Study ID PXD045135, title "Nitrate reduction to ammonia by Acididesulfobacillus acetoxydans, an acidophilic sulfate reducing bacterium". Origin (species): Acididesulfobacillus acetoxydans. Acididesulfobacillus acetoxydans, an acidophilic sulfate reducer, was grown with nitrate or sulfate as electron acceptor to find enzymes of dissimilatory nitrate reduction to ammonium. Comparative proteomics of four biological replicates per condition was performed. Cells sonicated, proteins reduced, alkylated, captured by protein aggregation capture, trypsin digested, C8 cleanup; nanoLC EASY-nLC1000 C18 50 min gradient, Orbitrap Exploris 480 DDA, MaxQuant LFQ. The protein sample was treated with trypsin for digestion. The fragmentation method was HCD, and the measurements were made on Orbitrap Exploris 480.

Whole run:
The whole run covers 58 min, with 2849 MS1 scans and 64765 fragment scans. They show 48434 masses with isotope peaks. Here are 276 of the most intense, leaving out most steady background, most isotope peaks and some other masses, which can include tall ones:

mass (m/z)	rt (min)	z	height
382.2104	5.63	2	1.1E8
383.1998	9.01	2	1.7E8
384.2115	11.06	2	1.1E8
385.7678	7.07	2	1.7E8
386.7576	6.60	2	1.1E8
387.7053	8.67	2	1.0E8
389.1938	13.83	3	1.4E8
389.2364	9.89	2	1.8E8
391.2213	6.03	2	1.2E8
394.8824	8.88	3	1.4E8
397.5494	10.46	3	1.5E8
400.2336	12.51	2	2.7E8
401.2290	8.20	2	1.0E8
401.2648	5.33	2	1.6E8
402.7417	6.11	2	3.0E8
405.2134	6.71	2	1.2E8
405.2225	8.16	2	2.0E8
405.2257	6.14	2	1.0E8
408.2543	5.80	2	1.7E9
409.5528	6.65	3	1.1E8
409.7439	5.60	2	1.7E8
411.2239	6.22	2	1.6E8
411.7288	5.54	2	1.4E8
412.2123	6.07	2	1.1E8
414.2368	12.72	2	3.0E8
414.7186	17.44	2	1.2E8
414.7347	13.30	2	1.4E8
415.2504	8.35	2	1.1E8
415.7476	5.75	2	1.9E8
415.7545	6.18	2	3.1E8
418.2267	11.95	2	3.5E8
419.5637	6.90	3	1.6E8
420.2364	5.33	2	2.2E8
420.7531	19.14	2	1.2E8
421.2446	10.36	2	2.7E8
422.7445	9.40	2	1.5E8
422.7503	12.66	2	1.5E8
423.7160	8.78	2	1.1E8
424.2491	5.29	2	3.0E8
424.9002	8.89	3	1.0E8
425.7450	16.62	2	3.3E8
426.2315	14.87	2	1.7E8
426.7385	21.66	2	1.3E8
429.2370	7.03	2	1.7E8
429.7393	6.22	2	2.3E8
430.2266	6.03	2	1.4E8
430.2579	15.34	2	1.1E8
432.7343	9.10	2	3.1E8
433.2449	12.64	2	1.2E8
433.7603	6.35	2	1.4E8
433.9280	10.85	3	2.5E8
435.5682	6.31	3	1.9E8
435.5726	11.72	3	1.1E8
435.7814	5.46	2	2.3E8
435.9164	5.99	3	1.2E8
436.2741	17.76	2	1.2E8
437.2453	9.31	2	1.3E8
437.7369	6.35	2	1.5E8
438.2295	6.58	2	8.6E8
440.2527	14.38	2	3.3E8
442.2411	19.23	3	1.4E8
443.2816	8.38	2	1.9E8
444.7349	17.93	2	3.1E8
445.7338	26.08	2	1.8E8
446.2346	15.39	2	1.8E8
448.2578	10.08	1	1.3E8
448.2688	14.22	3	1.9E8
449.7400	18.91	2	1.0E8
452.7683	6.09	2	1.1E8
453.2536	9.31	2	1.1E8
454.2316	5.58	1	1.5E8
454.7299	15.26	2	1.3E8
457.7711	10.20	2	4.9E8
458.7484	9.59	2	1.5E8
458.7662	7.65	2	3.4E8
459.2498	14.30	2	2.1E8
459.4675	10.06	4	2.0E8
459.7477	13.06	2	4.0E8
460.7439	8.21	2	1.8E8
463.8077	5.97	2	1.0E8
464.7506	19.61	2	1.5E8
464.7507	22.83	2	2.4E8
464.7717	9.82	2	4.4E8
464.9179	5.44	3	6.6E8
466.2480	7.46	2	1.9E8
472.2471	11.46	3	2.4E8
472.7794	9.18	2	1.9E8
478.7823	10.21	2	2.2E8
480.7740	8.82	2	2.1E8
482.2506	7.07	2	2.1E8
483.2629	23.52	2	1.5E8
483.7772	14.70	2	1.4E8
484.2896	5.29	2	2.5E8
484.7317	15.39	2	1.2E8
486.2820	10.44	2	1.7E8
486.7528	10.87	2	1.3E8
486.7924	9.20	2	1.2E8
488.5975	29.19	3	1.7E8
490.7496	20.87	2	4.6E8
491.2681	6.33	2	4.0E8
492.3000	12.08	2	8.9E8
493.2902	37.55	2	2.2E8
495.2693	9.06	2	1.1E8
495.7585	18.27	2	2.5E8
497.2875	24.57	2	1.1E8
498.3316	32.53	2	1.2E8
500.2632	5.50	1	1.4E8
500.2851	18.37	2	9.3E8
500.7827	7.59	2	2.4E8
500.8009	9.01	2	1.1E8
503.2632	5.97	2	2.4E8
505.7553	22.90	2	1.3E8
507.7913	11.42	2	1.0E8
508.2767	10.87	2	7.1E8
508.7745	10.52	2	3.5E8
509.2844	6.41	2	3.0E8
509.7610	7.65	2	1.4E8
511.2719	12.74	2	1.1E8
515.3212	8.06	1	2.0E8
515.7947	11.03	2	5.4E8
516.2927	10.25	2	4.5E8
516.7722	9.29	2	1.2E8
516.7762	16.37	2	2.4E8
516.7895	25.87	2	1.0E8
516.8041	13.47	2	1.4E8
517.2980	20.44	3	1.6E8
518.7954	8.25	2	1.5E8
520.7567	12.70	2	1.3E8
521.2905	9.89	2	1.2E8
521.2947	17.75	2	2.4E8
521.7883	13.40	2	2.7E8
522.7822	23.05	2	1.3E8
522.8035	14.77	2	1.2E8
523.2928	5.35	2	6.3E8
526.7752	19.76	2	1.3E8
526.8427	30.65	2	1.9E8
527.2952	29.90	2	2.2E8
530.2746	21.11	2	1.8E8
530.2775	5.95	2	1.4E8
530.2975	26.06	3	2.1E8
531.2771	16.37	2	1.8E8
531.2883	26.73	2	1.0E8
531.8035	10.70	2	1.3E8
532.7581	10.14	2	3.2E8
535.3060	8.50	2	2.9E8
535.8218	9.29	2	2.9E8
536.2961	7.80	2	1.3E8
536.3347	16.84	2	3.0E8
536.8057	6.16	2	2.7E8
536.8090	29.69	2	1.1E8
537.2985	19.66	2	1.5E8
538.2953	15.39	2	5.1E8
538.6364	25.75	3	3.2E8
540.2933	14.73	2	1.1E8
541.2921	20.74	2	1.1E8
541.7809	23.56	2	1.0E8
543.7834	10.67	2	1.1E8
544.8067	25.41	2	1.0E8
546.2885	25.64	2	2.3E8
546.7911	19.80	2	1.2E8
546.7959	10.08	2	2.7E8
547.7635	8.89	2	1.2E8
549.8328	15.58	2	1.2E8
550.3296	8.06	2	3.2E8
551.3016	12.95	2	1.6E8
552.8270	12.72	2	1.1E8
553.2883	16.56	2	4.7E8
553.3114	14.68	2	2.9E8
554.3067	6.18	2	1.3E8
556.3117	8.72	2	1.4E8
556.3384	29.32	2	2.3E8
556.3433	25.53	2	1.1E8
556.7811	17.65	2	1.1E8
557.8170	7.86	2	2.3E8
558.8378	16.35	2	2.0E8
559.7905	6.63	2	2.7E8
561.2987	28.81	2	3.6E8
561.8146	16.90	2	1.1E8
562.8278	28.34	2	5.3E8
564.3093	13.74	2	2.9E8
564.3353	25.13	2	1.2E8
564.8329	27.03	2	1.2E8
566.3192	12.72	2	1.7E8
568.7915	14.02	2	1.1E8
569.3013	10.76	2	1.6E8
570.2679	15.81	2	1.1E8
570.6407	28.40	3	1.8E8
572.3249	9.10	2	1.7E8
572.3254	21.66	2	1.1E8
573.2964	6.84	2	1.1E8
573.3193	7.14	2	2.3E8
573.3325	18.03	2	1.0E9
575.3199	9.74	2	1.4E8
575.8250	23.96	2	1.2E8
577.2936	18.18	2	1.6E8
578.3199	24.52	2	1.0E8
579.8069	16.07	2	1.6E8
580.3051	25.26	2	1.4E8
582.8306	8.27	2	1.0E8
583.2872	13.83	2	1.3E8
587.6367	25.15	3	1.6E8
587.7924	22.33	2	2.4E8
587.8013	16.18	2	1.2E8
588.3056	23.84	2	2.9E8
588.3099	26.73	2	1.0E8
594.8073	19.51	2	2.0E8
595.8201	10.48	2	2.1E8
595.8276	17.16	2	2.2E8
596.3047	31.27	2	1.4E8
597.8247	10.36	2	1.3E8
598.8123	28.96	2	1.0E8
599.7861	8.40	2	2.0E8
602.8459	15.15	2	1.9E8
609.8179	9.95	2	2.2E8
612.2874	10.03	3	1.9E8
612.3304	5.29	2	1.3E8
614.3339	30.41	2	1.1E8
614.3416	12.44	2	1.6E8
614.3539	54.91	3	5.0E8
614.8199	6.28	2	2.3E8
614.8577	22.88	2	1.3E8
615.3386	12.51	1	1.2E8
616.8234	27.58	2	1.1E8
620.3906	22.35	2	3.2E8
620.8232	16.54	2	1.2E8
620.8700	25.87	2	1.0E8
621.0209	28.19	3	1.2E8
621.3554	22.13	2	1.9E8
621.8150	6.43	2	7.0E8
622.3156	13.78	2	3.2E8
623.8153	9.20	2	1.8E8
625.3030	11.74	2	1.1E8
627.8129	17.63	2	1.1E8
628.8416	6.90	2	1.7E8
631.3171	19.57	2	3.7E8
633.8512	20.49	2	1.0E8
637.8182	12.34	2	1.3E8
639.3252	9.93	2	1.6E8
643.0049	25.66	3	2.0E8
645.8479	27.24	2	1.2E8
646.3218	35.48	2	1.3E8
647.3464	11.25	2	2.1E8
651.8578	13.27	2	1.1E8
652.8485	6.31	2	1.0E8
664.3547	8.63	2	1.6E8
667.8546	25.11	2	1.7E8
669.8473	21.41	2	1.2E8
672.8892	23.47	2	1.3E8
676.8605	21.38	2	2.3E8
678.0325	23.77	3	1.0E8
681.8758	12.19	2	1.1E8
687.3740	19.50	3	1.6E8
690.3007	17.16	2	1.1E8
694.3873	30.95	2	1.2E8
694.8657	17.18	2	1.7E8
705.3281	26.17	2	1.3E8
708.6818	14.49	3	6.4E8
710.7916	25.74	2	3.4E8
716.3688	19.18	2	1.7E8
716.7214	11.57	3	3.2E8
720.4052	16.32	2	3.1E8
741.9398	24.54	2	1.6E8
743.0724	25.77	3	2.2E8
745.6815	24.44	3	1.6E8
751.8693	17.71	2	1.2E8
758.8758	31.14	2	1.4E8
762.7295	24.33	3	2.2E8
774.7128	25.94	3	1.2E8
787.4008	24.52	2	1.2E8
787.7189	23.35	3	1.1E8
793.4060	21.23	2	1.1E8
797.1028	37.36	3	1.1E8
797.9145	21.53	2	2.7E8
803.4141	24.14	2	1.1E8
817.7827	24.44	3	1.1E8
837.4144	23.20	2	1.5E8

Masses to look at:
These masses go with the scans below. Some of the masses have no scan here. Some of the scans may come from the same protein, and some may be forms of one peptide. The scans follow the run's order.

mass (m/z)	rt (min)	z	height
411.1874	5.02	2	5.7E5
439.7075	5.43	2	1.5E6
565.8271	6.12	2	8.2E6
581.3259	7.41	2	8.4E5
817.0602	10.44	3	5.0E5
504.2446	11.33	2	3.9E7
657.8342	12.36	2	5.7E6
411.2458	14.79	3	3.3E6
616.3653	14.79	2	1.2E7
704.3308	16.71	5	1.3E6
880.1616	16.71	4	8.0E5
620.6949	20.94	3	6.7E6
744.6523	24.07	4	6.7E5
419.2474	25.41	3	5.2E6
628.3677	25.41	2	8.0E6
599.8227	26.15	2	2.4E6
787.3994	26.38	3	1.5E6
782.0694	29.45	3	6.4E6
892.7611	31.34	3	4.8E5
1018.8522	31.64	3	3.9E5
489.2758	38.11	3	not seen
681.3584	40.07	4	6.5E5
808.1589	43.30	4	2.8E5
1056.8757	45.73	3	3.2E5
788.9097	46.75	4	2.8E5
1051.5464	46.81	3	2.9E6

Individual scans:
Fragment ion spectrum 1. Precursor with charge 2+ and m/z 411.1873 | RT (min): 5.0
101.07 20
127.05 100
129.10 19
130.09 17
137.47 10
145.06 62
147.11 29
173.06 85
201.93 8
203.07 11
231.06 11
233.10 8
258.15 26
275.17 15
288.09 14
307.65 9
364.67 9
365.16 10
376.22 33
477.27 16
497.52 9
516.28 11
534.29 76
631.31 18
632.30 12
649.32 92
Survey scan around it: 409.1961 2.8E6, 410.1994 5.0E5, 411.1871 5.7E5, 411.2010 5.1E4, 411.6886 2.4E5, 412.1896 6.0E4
Peak assignments:
- imm(Q), 101.07
- y1-H2O, 129.10
- y1-NH3, 130.09
- a2, 145.06
- y1, 147.11
- b2, 173.06
- internal-DD-CO, 203.07
- internal-DD, 231.06
- y2-NH3, 258.15
- y2, 275.17
- b3, 288.09
- y3, 376.22
- y4, 477.27
- y5-H2O, 516.28
- y5, 534.29
- y6-H2O, 631.31
- y6-NH3, 632.30
- y6, 649.32
Peptide matches: {"GDDGTTQK": "very strong, 99%"}
From: DNA-directed RNA polymerase subunit beta (rpoB, A0A8S0VVU2)

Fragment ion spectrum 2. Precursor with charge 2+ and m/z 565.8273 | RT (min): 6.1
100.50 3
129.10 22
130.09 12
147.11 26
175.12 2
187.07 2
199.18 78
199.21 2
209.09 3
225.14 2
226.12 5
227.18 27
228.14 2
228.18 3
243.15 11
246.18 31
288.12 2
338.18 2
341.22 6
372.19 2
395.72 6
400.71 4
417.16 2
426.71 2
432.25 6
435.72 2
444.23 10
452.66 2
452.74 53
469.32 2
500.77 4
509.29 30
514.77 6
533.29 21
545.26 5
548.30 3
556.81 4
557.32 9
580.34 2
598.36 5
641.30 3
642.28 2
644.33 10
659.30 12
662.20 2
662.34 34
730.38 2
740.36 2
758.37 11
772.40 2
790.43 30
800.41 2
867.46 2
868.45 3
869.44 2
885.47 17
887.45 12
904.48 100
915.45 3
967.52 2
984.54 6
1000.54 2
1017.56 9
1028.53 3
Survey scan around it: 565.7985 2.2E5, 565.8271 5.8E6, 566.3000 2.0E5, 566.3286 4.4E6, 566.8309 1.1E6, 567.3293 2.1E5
Peak assignments:
- y1-H2O, 129.10
- y1-NH3, 130.09
- y1, 147.11
- internal-GE, 187.07
- a2, 199.18
- b2, 227.18
- internal-IN, 228.14
- internal-NK, 243.15
- y2, 246.18
- b3, 341.22
- internal-NKE, 372.19
- y7^2+, 395.72
- internal-ETGE, 417.16
- y4, 432.25
- y8-NH3^2+, 444.23
- y8^2+, 452.74
- b4, 469.32
- y9-NH3^2+, 500.77
- y9^2+, 509.29
- y5, 533.29
- prec-NH3^2+, 557.32
- b5-H2O, 580.34
- b5, 598.36
- y6-H2O, 644.33
- y6, 662.34
- y7, 790.43
- b8-H2O, 867.46
- b8-NH3, 868.45
- b8, 885.47
- y8-NH3, 887.45
- y8, 904.48
- b9-NH3, 967.52
- b9, 984.54
- y9-NH3, 1000.54
- y9, 1017.56
Peptide matches: {"LINKETGEVK": "very strong, 99%"}
From: DNA-directed RNA polymerase subunit beta (rpoB, A0A8S0VVU2)

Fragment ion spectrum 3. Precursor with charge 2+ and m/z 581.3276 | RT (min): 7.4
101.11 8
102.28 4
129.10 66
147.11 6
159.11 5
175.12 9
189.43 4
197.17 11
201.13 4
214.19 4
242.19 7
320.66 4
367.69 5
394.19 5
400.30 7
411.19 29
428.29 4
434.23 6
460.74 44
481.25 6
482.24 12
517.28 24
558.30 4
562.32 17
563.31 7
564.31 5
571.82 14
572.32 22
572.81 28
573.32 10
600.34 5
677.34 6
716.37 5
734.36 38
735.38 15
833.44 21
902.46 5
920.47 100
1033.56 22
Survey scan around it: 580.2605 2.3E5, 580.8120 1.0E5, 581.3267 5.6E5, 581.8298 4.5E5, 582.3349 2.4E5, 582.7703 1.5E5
Peak assignments:
- a1, 101.11
- y1, 175.12
- a2, 214.19
- b2, 242.19
- y7^2+, 367.69
- a4, 400.30
- b4, 428.29
- y4, 434.23
- y9^2+, 460.74
- y10^2+, 517.28
- y5, 562.32
- prec-H2O^2+, 572.32
- prec-NH3^2+, 572.81
- b6, 600.34
- y6, 677.34
- y7, 734.36
- y8, 833.44
- y9-H2O, 902.46
- y9, 920.47
- y10, 1033.56
Peptide matches: {"KISVGDKMAGR": "very strong, 99%"}
From: DNA-directed RNA polymerase subunit beta (rpoB, A0A8S0VVU2)

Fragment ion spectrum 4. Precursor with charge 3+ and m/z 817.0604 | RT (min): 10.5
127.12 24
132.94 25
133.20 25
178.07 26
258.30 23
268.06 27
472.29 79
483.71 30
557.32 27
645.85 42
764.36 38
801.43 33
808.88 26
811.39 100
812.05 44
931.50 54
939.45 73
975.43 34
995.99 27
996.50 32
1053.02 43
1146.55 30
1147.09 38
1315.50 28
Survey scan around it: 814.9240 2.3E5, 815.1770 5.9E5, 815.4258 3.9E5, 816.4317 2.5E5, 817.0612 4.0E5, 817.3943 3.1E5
Peak assignments:
- y4, 472.29
- prec-NH3^3+, 811.39
- y9, 931.50
- y19^2+, 939.45
- y20^2+, 995.99
- y21^2+, 1053.02
Peptide matches: {"SAGENLSGDRGDSSGKDSSGIPVTR": "weak, 60%"}
From: Rieske (2Fe-2S) iron-sulfur domain protein (DEACI_1554, A0A8S0WYP9), if the peptide is right

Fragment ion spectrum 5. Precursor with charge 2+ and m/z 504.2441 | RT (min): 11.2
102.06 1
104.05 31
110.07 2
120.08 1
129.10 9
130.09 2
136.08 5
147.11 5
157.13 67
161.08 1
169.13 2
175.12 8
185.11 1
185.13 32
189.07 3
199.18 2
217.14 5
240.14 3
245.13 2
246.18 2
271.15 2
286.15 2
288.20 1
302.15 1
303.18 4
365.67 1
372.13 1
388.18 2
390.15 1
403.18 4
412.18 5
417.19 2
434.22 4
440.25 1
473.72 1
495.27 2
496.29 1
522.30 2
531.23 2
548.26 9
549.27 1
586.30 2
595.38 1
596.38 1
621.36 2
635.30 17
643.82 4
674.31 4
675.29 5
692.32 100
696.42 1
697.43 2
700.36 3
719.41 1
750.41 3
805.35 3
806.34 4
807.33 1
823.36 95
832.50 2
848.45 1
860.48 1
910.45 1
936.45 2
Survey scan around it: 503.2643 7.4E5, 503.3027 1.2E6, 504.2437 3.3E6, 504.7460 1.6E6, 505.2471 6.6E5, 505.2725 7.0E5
Peak assignments:
- imm(M), 104.05
- a2, 157.13
- internal-MG-CO, 161.08
- y1, 175.12
- b2, 185.13
- internal-MG, 189.07
- internal-LM-CO, 217.14
- internal-LM, 245.13
- y2-NH3, 286.15
- internal-LMG, 302.15
- y2, 303.18
- internal-MGSN, 390.15
- y7-H2O^2+, 403.18
- y7^2+, 412.18
- y3-NH3, 417.19
- y3, 434.22
- y4-NH3, 531.23
- y4, 548.26
- y5, 635.30
- y6-H2O, 674.31
- y6-NH3, 675.29
- y6, 692.32
- y7-H2O, 805.35
- y7-NH3, 806.34
- y7, 823.36
- y8, 936.45
Peptide matches: {"ALMGSNMQR": "very strong, 99%"}
From: DNA-directed RNA polymerase subunit beta (rpoB, A0A8S0VVU2)

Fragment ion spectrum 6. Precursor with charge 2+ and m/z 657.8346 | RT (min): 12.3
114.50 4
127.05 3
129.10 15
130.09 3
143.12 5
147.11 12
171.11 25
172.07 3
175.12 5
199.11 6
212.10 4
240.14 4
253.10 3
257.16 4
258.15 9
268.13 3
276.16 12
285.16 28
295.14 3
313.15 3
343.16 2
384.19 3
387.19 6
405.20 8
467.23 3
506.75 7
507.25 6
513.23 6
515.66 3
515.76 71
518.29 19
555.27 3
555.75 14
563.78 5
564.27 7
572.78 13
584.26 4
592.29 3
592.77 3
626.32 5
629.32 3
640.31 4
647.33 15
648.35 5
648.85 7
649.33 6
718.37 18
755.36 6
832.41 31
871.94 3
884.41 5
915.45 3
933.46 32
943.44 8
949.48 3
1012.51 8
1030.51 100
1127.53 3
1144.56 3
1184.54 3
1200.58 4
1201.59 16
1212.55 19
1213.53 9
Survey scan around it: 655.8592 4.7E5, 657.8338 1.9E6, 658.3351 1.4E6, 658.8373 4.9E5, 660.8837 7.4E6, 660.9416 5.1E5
Peak assignments:
- y1-H2O, 129.10
- y1-NH3, 130.09
- a2, 143.12
- y1, 147.11
- b2, 171.11
- internal-GN, 172.07
- internal-PT, 199.11
- internal-NP, 212.10
- a3, 257.16
- y2-H2O, 258.15
- b3-NH3, 268.13
- y2, 276.16
- b3, 285.16
- internal-NPT-H2O, 295.14
- internal-NPT, 313.15
- internal-PTNA, 384.19
- y3-H2O, 387.19
- y3, 405.20
- y8^2+, 467.23
- y9-H2O^2+, 506.75
- y9-NH3^2+, 507.25
- internal-PTNAE, 513.23
- y9^2+, 515.76
- y4, 518.29
- y10-H2O^2+, 563.78
- y10-NH3^2+, 564.27
- y10^2+, 572.78
- y11-H2O^2+, 592.29
- y11-NH3^2+, 592.77
- internal-PTNAEL, 626.32
- y5-H2O, 629.32
- y5, 647.33
- y6, 718.37
- y7, 832.41
- y8-H2O, 915.45
- y8, 933.46
- y9-H2O, 1012.51
- y9, 1030.51
- y10-NH3, 1127.53
- y10, 1144.56
- y11-NH3, 1184.54
Peptide matches: {"LGNPTNAELEEK": "very strong, 99%"}
From: L-methionine gamma-lyase (DEACI_1066, A0A8S0VW61)

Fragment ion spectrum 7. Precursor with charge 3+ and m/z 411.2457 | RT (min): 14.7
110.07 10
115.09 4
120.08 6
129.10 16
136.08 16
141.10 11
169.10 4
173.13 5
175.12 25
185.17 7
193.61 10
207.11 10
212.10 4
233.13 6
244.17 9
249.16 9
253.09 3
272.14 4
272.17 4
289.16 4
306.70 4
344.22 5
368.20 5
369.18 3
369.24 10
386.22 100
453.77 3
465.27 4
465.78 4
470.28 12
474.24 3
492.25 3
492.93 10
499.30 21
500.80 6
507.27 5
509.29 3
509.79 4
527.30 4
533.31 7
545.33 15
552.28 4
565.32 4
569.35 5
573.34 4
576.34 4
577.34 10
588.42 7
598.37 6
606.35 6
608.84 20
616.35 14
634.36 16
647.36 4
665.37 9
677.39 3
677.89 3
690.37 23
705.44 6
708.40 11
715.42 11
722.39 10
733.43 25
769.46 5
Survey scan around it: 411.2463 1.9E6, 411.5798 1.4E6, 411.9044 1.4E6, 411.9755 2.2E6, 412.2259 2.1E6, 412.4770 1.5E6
Peak assignments:
- imm(Y), 136.08
- y1, 175.12
- y3^2+, 193.61
- internal-PN, 212.10
- y2-NH3, 272.14
- y2, 289.16
- y3-H2O, 368.20
- y3, 386.22
- y4, 499.30
- b5, 533.31
- y5, 598.37
- b6-H2O, 616.35
- b6, 634.36
- a7, 705.44
- b7-H2O, 715.42
- b7, 733.43
Peptide matches: {"KLYGATVIPNR": "very strong, 99%"}
From: DNA-directed RNA polymerase subunit beta (rpoB, A0A8S0VVU2)
Apparently also in the isolation window: VLDHSLVTPPR (3+), giving y2 272.17, y4 470.28, b5 552.28, y5 569.35, b6 665.37, y7 769.46

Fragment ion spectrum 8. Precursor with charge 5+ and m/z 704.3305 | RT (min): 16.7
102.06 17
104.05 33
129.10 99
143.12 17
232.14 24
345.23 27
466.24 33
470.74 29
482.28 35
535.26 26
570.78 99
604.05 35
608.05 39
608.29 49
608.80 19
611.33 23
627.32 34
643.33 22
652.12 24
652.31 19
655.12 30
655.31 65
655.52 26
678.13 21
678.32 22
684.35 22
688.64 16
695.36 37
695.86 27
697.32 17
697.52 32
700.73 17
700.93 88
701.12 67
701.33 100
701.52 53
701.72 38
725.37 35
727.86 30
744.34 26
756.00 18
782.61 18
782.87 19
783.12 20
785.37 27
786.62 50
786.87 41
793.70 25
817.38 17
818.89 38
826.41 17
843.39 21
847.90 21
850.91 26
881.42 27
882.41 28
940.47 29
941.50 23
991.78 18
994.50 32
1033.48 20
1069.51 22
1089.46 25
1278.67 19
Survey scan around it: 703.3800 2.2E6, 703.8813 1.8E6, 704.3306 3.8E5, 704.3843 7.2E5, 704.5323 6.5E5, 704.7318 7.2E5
Peak assignments:
- imm(E), 102.06
- imm(M), 104.05
- y2, 232.14
- y3, 345.23
- y8^2+, 470.74
- y4, 482.28
- y9^2+, 535.26
- y10^2+, 570.78
- y5, 611.33
- y11^2+, 627.32
- y29^5+, 655.12
- y29^5+ isotope, 655.31
- y29^5+ 2nd isotope, 655.52
- y30^5+, 678.13
- b12-H2O^2+, 678.32
- y12^2+, 684.35
- b18^3+, 688.64
- prec-H2O^5+, 700.73
- prec-NH3^5+, 700.93
- prec-NH3^5+ isotope, 701.12
- prec-NH3^5+ 2nd isotope, 701.33
- prec-NH3^5+ 3rd isotope, 701.52
- y6, 725.37
- y13^2+, 727.86
- y14^2+, 785.37
- y7, 826.41
- b15^2+, 882.41
- y8, 940.47
- y26^3+, 991.78
- y9, 1069.51
- b10, 1089.46
Peptide matches: {"MDKGLDENADQRFDKNADSNLAENTNEHLGR": "very strong, 99%"}
From: Rieske (2Fe-2S) iron-sulfur domain protein (DEACI_1554, A0A8S0WYP9)

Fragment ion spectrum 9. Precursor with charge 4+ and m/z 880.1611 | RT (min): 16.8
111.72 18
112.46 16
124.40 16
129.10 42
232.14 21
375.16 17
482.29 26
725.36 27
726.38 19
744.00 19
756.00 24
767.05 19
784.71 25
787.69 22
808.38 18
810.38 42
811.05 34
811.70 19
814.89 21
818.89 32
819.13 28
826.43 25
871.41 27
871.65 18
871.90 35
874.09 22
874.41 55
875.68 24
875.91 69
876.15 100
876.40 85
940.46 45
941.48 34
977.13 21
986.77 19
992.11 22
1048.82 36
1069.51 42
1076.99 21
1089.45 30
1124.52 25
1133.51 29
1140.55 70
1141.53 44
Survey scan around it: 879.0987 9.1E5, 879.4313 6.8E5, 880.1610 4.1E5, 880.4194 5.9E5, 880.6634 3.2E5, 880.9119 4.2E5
Same neutral mass as scan 8, at another charge and at about the same time. Recurring here: scan 8's b10, y2, y4, y6, y7, y8 and y9.
Peak assignments:
- y2, 232.14
- b3, 375.16
- y4, 482.29
- y6, 725.36
- y21^3+, 810.38
- y7, 826.43
- prec-NH3^4+, 875.91
- y8, 940.46
- y9, 1069.51
- b10, 1089.45
- y10, 1140.55
Peptide matches: {"MDKGLDENADQRFDKNADSNLAENTNEHLGR": "strong, 90%"}
From: Rieske (2Fe-2S) iron-sulfur domain protein (DEACI_1554, A0A8S0WYP9)

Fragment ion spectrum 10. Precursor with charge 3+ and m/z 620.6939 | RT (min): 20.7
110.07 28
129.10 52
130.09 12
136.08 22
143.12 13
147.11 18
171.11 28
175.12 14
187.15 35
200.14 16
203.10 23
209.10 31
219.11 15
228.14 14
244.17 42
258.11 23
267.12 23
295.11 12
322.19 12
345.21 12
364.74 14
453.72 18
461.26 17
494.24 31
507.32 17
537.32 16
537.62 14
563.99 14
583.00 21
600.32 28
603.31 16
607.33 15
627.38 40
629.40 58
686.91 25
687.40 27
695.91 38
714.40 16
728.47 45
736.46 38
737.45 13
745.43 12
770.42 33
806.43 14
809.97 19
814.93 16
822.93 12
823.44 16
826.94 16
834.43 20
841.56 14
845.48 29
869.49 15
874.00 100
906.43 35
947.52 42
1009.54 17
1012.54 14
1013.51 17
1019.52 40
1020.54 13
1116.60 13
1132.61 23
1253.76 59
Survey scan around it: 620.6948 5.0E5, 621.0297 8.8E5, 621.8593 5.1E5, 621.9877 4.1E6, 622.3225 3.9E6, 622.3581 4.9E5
Peak assignments:
- imm(H), 110.07
- y1-H2O, 129.10
- y1-NH3, 130.09
- a2, 143.12
- y1, 147.11
- b2, 171.11
- y2, 244.17
- internal-GAE, 258.11
- y3, 345.21
- y7^2+, 364.74
- b9^2+, 453.72
- y16^3+, 563.99
- y17^3+, 583.00
- b6, 607.33
- y12^2+, 627.38
- y6, 629.40
- y13-H2O^2+, 686.91
- y13-NH3^2+, 687.40
- y13^2+, 695.91
- y7, 728.47
- y15^2+, 809.97
- y8, 841.56
- y16^2+, 845.48
- y17^2+, 874.00
- b9, 906.43
- b10, 1019.52
- b11, 1132.61
- y12, 1253.76
Peptide matches: {"IGAEVHPSDILVGKVTPK": "very strong, 99%"}
From: DNA-directed RNA polymerase subunit beta (rpoB, A0A8S0VVU2)

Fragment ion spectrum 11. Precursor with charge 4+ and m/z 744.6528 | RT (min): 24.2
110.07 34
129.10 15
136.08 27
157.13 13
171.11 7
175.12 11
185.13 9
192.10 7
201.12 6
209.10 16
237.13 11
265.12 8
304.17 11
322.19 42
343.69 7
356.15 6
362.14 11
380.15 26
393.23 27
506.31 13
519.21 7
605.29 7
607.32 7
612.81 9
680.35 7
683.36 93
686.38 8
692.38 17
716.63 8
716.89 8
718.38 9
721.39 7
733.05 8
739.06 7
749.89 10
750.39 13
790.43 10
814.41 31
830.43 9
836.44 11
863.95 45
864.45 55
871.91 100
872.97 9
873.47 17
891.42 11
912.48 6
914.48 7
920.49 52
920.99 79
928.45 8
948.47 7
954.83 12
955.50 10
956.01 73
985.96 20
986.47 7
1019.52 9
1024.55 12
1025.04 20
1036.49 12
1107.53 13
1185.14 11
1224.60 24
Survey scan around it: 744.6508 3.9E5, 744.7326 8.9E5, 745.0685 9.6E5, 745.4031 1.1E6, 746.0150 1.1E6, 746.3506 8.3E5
Relative to scan 10, this peptide measures about 1115.52 Da heavier. Shared peaks include that scan's b2, b6 and b10. Shifted by that mass, divided by the ion's charge: scan 10's y12^2+ to 1185.14 (y22^2+ here), y17^3+ to 954.83 (y27^3+ here).
Peak assignments:
- imm(H), 110.07
- b2, 171.11
- y1, 175.12
- y5, 605.29
- b6, 607.32
- y12^2+, 680.35
- y6, 718.38
- y22^3+, 790.43
- y16-H2O^2+, 863.95
- y16-NH3^2+, 864.45
- y16^2+, 872.97
- y16^2+ isotope, 873.47
- y8, 948.47
- y27^3+, 954.83
- b10, 1019.52
- y22^2+, 1185.14
Peptide matches: {"IGAEVHPSDILVGKVTPKGETELTAEER": "strong, 90%"}
From: DNA-directed RNA polymerase subunit beta (rpoB, A0A8S0VVU2)
Apparently also in the isolation window: AIHALVEDQVLEVEPGRNSR (3+), giving b2 185.13, b3 322.19, b4 393.23, b5 506.31, y6 686.38, y8 914.48

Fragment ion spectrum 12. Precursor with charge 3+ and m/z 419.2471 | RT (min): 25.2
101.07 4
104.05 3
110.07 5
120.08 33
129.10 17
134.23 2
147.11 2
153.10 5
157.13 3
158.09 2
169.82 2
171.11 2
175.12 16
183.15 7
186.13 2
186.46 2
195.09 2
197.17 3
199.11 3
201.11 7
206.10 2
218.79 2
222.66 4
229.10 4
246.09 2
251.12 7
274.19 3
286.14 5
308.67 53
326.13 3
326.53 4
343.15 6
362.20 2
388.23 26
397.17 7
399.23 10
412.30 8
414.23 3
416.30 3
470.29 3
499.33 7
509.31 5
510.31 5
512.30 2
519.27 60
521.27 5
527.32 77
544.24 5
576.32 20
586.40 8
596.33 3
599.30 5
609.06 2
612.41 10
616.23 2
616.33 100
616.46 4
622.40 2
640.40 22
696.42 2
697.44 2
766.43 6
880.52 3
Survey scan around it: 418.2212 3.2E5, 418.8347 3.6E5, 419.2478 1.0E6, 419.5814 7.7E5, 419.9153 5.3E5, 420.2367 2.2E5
Peak assignments:
- imm(M), 104.05
- y1-NH3, 158.09
- internal-LG, 171.11
- y1, 175.12
- internal-PM-CO, 201.11
- internal-PM, 229.10
- internal-MN, 246.09
- y2, 274.19
- internal-GLD, 286.14
- y5^2+, 308.67
- internal-PMN, 343.15
- y3, 388.23
- internal-LGLD, 399.23
- b4, 412.30
- a5, 499.33
- b5-H2O, 509.31
- y4, 519.27
- b5, 527.32
- y5-NH3, 599.30
- a6, 612.41
- y5, 616.33
- b6-H2O, 622.40
- b6, 640.40
Peptide matches: {"KLGLDIPMNVR": "very strong, 99%"}
From: DNA-directed RNA polymerase subunit beta (rpoB, A0A8S0VVU2)
Apparently also in the isolation window: HGMAFQGLLKR (3+), giving b2 195.09, b3 326.13, b4 397.17, y3 416.30, b5 544.24, y5 586.40

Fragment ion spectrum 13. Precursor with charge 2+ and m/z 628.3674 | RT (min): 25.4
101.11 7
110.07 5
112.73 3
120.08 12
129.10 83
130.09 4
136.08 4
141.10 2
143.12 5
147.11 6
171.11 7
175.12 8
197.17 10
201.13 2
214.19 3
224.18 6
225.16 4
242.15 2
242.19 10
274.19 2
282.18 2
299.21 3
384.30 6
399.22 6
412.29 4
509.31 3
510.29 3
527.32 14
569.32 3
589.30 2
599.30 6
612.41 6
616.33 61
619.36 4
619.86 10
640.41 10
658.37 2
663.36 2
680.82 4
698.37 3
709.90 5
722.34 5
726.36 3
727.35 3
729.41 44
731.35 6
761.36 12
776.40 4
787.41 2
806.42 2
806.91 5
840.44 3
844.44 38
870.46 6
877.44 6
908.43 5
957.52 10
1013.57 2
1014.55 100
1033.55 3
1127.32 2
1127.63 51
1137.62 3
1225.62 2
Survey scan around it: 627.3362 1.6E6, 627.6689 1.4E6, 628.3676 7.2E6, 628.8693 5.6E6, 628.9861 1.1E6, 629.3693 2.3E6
Same neutral mass as scan 12, at another charge and at about the same time. Shared peaks include scan 12's b4, b5, b6, y1, y2 and y5.
Peak assignments:
- a1, 101.11
- internal-LG-CO, 143.12
- internal-LG, 171.11
- y1, 175.12
- a2, 214.19
- b2-H2O, 224.18
- b2-NH3, 225.16
- b2, 242.19
- y2, 274.19
- b3-NH3, 282.18
- b3, 299.21
- a4, 384.30
- internal-LGLD, 399.22
- b4, 412.29
- b5-H2O, 509.31
- b5-NH3, 510.29
- b5, 527.32
- y5-NH3, 599.30
- a6, 612.41
- y5, 616.33
- prec-H2O^2+, 619.36
- prec-NH3^2+, 619.86
- b6, 640.41
- y6, 729.41
- y7, 844.44
- y8, 957.52
- y9, 1014.55
- y10, 1127.63
Peptide matches: {"KLGLDIPMNVR": "very strong, 99%"}
From: DNA-directed RNA polymerase subunit beta (rpoB, A0A8S0VVU2)

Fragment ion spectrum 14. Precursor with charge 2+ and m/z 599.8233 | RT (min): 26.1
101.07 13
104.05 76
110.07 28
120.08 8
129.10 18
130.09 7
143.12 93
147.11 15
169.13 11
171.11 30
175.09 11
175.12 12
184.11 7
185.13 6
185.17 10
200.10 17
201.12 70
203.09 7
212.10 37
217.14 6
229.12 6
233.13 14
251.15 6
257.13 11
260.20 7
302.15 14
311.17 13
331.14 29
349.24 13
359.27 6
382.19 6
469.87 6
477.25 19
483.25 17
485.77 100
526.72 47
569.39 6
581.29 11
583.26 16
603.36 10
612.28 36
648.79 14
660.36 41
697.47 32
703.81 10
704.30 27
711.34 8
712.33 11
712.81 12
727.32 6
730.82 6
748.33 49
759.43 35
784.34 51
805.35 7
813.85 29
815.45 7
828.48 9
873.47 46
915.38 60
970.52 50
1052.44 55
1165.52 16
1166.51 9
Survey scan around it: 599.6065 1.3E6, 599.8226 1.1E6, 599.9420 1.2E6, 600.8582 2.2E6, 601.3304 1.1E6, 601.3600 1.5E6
Peak assignments:
- y1-H2O, 129.10
- y1-NH3, 130.09
- y1, 147.11
- a2, 201.12
- b2, 229.12
- y2, 260.20
- internal-PNV, 311.17
- y3, 359.27
- y9-NH3^2+, 477.25
- y9^2+, 485.77
- y6, 660.36
- y7, 759.43
- y8, 873.47
- y9, 970.52
Peptide matches: {"DIPNVGEDVLK": "very strong, 99%"}
From: DNA-directed RNA polymerase subunit beta (rpoB, A0A8S0VVU2)
Apparently also in the isolation window: GLMAQMLHMGDEGHNR (3+), giving b2 171.11, y1 175.12, b3 302.15, y4 483.25, y6 727.32, y7 784.34, y8 915.38, y9 1052.44, y10 1165.52

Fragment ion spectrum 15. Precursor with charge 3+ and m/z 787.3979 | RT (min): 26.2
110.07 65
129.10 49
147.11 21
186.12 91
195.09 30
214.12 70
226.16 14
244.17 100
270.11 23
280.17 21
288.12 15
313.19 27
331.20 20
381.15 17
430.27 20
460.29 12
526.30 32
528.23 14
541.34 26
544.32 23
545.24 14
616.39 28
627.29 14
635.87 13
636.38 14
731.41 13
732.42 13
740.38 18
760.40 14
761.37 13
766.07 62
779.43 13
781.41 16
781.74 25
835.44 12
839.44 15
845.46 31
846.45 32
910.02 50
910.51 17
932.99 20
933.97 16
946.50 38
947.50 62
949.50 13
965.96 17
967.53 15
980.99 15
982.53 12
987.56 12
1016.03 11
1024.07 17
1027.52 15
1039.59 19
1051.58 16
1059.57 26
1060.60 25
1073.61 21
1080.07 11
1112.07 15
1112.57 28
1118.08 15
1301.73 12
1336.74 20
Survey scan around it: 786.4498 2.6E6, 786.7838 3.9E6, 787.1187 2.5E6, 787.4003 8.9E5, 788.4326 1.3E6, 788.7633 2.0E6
Peak assignments:
- imm(H), 110.07
- y1-H2O, 129.10
- y1, 147.11
- b2, 195.09
- y2-H2O, 226.16
- y2, 244.17
- y3-H2O, 313.19
- y3, 331.20
- b4, 381.15
- y4, 430.27
- b5, 528.23
- b6, 627.29
- b7, 740.38
- y13^2+, 761.37
- prec-CH4SO^3+, 766.07
- b8, 839.44
- b17^2+, 965.96
- y20-CH4SO^2+, 1080.07
- y20^2+, 1112.07
- y20^2+ isotope, 1112.57
Peptide matches: {"HGADFVLVAPNRIDYM[+15.9949]DVSPK": "very strong, 99%"}
From: DNA-directed RNA polymerase subunit beta (rpoB, A0A8S0VVU2)

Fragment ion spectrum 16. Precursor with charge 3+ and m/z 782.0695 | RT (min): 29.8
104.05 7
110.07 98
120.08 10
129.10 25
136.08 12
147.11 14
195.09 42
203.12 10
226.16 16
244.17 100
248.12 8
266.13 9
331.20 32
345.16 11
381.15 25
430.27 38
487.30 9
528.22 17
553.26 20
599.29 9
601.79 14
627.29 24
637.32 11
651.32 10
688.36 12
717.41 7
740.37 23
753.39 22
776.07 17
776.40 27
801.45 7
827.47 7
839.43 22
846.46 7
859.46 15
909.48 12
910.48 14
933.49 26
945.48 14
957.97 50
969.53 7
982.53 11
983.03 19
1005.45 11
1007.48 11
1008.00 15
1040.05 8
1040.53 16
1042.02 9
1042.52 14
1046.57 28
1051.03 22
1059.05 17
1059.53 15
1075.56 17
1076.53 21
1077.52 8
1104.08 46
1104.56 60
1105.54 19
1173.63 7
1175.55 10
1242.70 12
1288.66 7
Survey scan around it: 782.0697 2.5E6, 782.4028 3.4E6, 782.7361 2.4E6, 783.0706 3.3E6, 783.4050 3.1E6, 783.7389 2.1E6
Against scan 15, the neutral mass is about 15.99 Da lighter. Shared peaks include that scan's b4, b5, b6, b7, y1, y2, y3 and y4. Moved by the same mass, divided by the ion's charge: scan 15's b17^2+ to 957.97, y20^2+ to 1104.08.
Peak assignments:
- imm(M), 104.05
- imm(H), 110.07
- imm(F), 120.08
- y1-H2O, 129.10
- imm(Y), 136.08
- y1, 147.11
- b2, 195.09
- y2-H2O, 226.16
- y2, 244.17
- b3-H2O, 248.12
- b3, 266.13
- y3, 331.20
- b4, 381.15
- y4, 430.27
- b5, 528.22
- b6, 627.29
- b7, 740.37
- b14^2+, 753.39
- prec-H2O^3+, 776.07
- prec-NH3^3+, 776.40
- y15^2+, 859.46
- b9, 910.48
- b17^2+, 957.97
- y17^2+, 982.53
- y17^2+ isotope, 983.03
- b19-H2O^2+, 1042.02
- b19-NH3^2+, 1042.52
- b19^2+, 1051.03
- y19^2+, 1075.56
- y20^2+, 1104.08
- b11-NH3, 1104.56
Peptide matches: {"HGADFVLVAPNRIDYMDVSPK": "very strong, 99%"}
From: DNA-directed RNA polymerase subunit beta (rpoB, A0A8S0VVU2)

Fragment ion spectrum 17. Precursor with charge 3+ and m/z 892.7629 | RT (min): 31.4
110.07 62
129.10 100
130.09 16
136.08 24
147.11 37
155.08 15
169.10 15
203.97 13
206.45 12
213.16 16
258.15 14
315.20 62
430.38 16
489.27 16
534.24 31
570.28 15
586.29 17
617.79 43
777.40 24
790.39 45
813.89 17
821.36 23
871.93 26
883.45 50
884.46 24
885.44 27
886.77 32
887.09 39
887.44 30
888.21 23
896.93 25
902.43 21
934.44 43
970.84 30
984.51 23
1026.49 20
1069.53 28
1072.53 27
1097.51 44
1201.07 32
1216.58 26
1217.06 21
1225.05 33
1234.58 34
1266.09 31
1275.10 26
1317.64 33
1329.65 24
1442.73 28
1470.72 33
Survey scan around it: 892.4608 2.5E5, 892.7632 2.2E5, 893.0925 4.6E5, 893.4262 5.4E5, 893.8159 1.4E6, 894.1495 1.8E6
Peak assignments:
- imm(H), 110.07
- y1-H2O, 129.10
- y1-NH3, 130.09
- imm(Y), 136.08
- y1, 147.11
- internal-IV, 213.16
- y2-H2O, 258.15
- a3, 315.20
- y4, 534.24
- b5, 586.29
- y10^2+, 617.79
- b14^2+, 790.39
- y7, 821.36
- b15^2+, 871.93
- b8, 885.44
- prec-NH3^3+, 887.09
- y8, 934.44
- b9, 984.51
- y9, 1097.51
- b21^2+, 1201.07
- y21^2+, 1225.05
- y10, 1234.58
- y22-NH3^2+, 1266.09
- y11-H2O, 1329.65
- b13, 1442.73
Peptide matches: {"KVDQDEGIVTDEIHYLTADEEEK": "very strong, 99%"}
From: DNA-directed RNA polymerase subunit beta (rpoB, A0A8S0VVU2)

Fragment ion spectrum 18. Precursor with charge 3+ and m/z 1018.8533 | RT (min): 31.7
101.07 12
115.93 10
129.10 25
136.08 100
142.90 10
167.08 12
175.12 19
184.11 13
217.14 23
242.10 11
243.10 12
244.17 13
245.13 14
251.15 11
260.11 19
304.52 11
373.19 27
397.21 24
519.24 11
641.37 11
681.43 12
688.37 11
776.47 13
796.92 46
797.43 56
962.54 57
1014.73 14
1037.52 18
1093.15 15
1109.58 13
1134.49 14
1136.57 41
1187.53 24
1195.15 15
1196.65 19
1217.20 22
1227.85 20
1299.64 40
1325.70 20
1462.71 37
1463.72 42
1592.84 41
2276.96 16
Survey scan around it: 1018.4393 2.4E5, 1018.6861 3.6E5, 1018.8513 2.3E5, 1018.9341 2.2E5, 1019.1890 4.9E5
Peak assignments:
- imm(Q), 101.07
- y1-H2O, 129.10
- imm(Y), 136.08
- internal-FP-CO, 217.14
- internal-FP, 245.13
- internal-FPQ, 373.19
- internal-PAVE, 397.21
- y14^2+, 796.92
- y14^2+ isotope, 797.43
- y8, 962.54
- b10, 1037.52
- y9, 1109.58
- b11, 1136.57
- y10, 1196.65
- b12, 1299.64
- y11, 1325.70
- b13, 1462.71
- b13 isotope, 1463.72
- y14, 1592.84
Peptide matches: {"FLEGHPAVEGVYYPGLESFPQYDLAKK": "strong, 90%"}
From: L-methionine gamma-lyase (DEACI_1066, A0A8S0VW61)

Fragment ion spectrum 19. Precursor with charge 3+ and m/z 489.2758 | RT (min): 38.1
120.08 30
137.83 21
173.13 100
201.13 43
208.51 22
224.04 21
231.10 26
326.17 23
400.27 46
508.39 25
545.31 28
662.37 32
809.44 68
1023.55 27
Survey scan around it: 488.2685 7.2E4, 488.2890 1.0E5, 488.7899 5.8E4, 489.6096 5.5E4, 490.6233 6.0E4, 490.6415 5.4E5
Peak assignments:
- imm(F), 120.08
- a2, 173.13
- b2, 201.13
- internal-ET, 231.10
- y3, 400.27
- y5, 662.37
- y6, 809.44
- y8, 1023.55
Peptide matches: {"SLLETLFFDPKR": "strong, 90%"}
From: DNA-directed RNA polymerase subunit beta (rpoB, A0A8S0VVU2)

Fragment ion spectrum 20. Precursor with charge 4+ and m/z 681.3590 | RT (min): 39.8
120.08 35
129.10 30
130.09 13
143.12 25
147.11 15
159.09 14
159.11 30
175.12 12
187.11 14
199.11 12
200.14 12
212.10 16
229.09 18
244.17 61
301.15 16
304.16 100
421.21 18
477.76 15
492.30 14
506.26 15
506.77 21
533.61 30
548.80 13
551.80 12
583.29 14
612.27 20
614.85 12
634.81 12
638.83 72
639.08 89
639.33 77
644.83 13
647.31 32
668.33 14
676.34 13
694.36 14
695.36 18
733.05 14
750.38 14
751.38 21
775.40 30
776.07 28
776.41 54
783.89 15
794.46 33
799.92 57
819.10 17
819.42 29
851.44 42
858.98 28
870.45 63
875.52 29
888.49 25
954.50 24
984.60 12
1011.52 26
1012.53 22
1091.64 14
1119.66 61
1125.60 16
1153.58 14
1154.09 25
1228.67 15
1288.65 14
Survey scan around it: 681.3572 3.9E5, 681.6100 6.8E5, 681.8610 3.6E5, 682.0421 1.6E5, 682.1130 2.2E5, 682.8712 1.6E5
Peak assignments:
- a2, 143.12
- y1, 175.12
- y2, 304.16
- b9^2+, 506.26
- y14^3+, 533.61
- y9^2+, 551.80
- internal-PNVGED, 612.27
- y22^4+, 638.83
- b6, 639.33
- y11^2+, 644.83
- y5, 647.31
- y12^2+, 694.36
- y18^3+, 695.36
- y19^3+, 733.05
- y13^2+, 751.38
- y6, 775.40
- y20^3+, 776.07
- y20^3+ isotope, 776.41
- y14^2+, 799.92
- y21^3+, 819.10
- y22^3+, 851.44
- y23^3+, 870.45
- y7, 888.49
- b9, 1011.52
- y11, 1288.65
Peptide matches: {"LGPEEITRDIPNVGEDVLKDLDER": "very strong, 99%"}
From: DNA-directed RNA polymerase subunit beta (rpoB, A0A8S0VVU2)

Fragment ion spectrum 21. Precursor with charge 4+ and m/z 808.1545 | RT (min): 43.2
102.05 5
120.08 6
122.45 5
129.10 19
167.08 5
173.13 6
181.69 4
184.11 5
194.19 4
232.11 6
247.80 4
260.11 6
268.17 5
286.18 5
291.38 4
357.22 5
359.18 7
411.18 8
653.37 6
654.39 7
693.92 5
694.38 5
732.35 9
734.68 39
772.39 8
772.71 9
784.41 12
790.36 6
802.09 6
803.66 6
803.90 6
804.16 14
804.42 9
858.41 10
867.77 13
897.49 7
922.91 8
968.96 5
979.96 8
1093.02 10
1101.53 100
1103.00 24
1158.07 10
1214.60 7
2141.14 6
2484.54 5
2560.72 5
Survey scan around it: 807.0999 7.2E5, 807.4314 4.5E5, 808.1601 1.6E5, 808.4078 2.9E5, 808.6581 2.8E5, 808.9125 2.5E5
Peak assignments:
- imm(E), 102.05
- imm(F), 120.08
- a2, 232.11
- b2, 260.11
- internal-IAT-H2O, 268.17
- internal-IAT, 286.18
- b3, 359.18
- y13^2+, 732.35
- y19^3+, 734.68
- y20^3+, 772.39
- b8-H2O, 784.41
- prec-H2O^4+, 803.66
- prec-NH3^4+, 803.90
- b9-H2O, 897.49
- y16^2+, 922.91
- y19-NH3^2+, 1093.02
- y19^2+, 1101.53
- y20^2+, 1158.07
- y21^2+, 1214.60
Peptide matches: {"QMVSIATALIPFLEHDDANRALMGSNMQR": "strong, 90%"}
From: DNA-directed RNA polymerase subunit beta (rpoB, A0A8S0VVU2)

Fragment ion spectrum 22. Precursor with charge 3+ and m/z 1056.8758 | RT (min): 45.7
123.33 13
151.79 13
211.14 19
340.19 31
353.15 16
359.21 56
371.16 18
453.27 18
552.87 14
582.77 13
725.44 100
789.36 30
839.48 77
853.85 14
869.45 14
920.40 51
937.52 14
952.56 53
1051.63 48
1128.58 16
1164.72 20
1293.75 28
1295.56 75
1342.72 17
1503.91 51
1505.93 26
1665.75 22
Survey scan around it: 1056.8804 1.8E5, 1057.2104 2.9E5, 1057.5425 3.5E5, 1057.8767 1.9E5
Peak assignments:
- internal-PI, 211.14
- internal-PIE, 340.19
- y3, 359.21
- internal-PDGT, 371.16
- internal-PIEI, 453.27
- b9^2+, 582.77
- y7, 725.44
- b6, 789.36
- y8, 839.48
- b7, 920.40
- y18^2+, 937.52
- y9, 952.56
- y10, 1051.63
- y11, 1164.72
- y12, 1293.75
- b10, 1295.56
- y14, 1503.91
Peptide matches: {"IM[+15.9949]RQEDMPFMPDGTPIEIVLNPLGVPSR": "strong, 85%", "IMRQEDM[+15.9949]PFMPDGTPIEIVLNPLGVPSR": "very weak, 5%"}
From: DNA-directed RNA polymerase subunit beta (rpoB, A0A8S0VVU2)

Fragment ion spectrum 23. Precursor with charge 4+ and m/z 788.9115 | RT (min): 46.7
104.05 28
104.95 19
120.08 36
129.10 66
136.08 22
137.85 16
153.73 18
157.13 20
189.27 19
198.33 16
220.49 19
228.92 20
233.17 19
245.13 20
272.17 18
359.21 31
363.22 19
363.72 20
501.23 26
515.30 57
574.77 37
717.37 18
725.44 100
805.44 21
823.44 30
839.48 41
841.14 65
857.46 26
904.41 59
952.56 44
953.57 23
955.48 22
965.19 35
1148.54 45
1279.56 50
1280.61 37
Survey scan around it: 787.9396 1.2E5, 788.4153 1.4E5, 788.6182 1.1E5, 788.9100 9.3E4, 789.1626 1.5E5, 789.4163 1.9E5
Relative to scan 22, the neutral mass is about 15.99 Da lighter. The peaks in common include scan 22's y3, y7, y8 and y9. Moved by the same mass, divided by the ion's charge: scan 22's b7 to 904.41, b9^2+ to 574.77, b10 to 1279.56.
Peak assignments:
- imm(M), 104.05
- imm(F), 120.08
- b2, 245.13
- y3, 359.21
- y7^2+, 363.22
- b8^2+, 501.23
- y5, 515.30
- b9^2+, 574.77
- y7, 725.44
- y8, 839.48
- b7, 904.41
- y9, 952.56
- b9, 1148.54
- b10, 1279.56
Peptide matches: {"IMRQEDMPFMPDGTPIEIVLNPLGVPSR": "strong, 90%"}
From: DNA-directed RNA polymerase subunit beta (rpoB, A0A8S0VVU2)

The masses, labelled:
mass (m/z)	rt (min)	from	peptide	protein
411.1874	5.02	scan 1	GDDGTTQK	rpoB
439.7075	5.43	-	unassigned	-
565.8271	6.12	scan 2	LINKETGEVK	rpoB
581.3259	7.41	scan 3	KISVGDKMAGR	rpoB
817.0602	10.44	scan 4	SAGENLSGDRGDSSGKDSSGIPVTR (uncertain)	Rieske (2Fe-2S) iron-sulfur domain protein (A0A8S0WYP9), if the peptide is right
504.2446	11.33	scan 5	ALMGSNMQR	rpoB
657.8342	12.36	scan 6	LGNPTNAELEEK	L-methionine gamma-lyase (A0A8S0VW61)
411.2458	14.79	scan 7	KLYGATVIPNR	rpoB
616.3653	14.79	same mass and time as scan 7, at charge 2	KLYGATVIPNR	rpoB
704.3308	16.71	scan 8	MDKGLDENADQRFDKNADSNLAENTNEHLGR	Rieske (2Fe-2S) iron-sulfur domain protein (A0A8S0WYP9)
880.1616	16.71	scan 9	MDKGLDENADQRFDKNADSNLAENTNEHLGR	Rieske (2Fe-2S) iron-sulfur domain protein (A0A8S0WYP9)
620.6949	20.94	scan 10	IGAEVHPSDILVGKVTPK	rpoB
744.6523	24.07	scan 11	IGAEVHPSDILVGKVTPKGETELTAEER	rpoB
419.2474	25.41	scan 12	KLGLDIPMNVR	rpoB
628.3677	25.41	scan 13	KLGLDIPMNVR	rpoB
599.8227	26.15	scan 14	DIPNVGEDVLK	rpoB
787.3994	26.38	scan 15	HGADFVLVAPNRIDYM[+15.9949]DVSPK	rpoB
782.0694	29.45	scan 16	HGADFVLVAPNRIDYMDVSPK	rpoB
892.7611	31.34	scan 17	KVDQDEGIVTDEIHYLTADEEEK	rpoB
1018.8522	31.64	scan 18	FLEGHPAVEGVYYPGLESFPQYDLAKK	L-methionine gamma-lyase (A0A8S0VW61)
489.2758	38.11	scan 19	SLLETLFFDPKR	rpoB
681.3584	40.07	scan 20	LGPEEITRDIPNVGEDVLKDLDER	rpoB
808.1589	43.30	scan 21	QMVSIATALIPFLEHDDANRALMGSNMQR	rpoB
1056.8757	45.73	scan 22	IM[+15.9949]RQEDMPFMPDGTPIEIVLNPLGVPSR (site uncertain)	rpoB
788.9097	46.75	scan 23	IMRQEDMPFMPDGTPIEIVLNPLGVPSR	rpoB
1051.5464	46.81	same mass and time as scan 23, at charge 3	IMRQEDMPFMPDGTPIEIVLNPLGVPSR	rpoB

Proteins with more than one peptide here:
- Scans 1, 2, 3, 5, 7, 10, 11, 12, 13, 14, 15, 16, 17, 19, 20, 21, 22 and 23: 15 peptides of DNA-directed RNA polymerase subunit beta (rpoB, A0A8S0VVU2). These scans cover residues 96-105, 154-164, 251-262, 276-286, 461-483, 508-557, 606-613, 708-731, 736-763, 822-832 and 842-869 of its 1121 residues.
- Scans 6 and 18: 2 peptides of L-methionine gamma-lyase (DEACI_1066, A0A8S0VW61). These scans cover residues 60-71 and 278-304 of its 398 residues.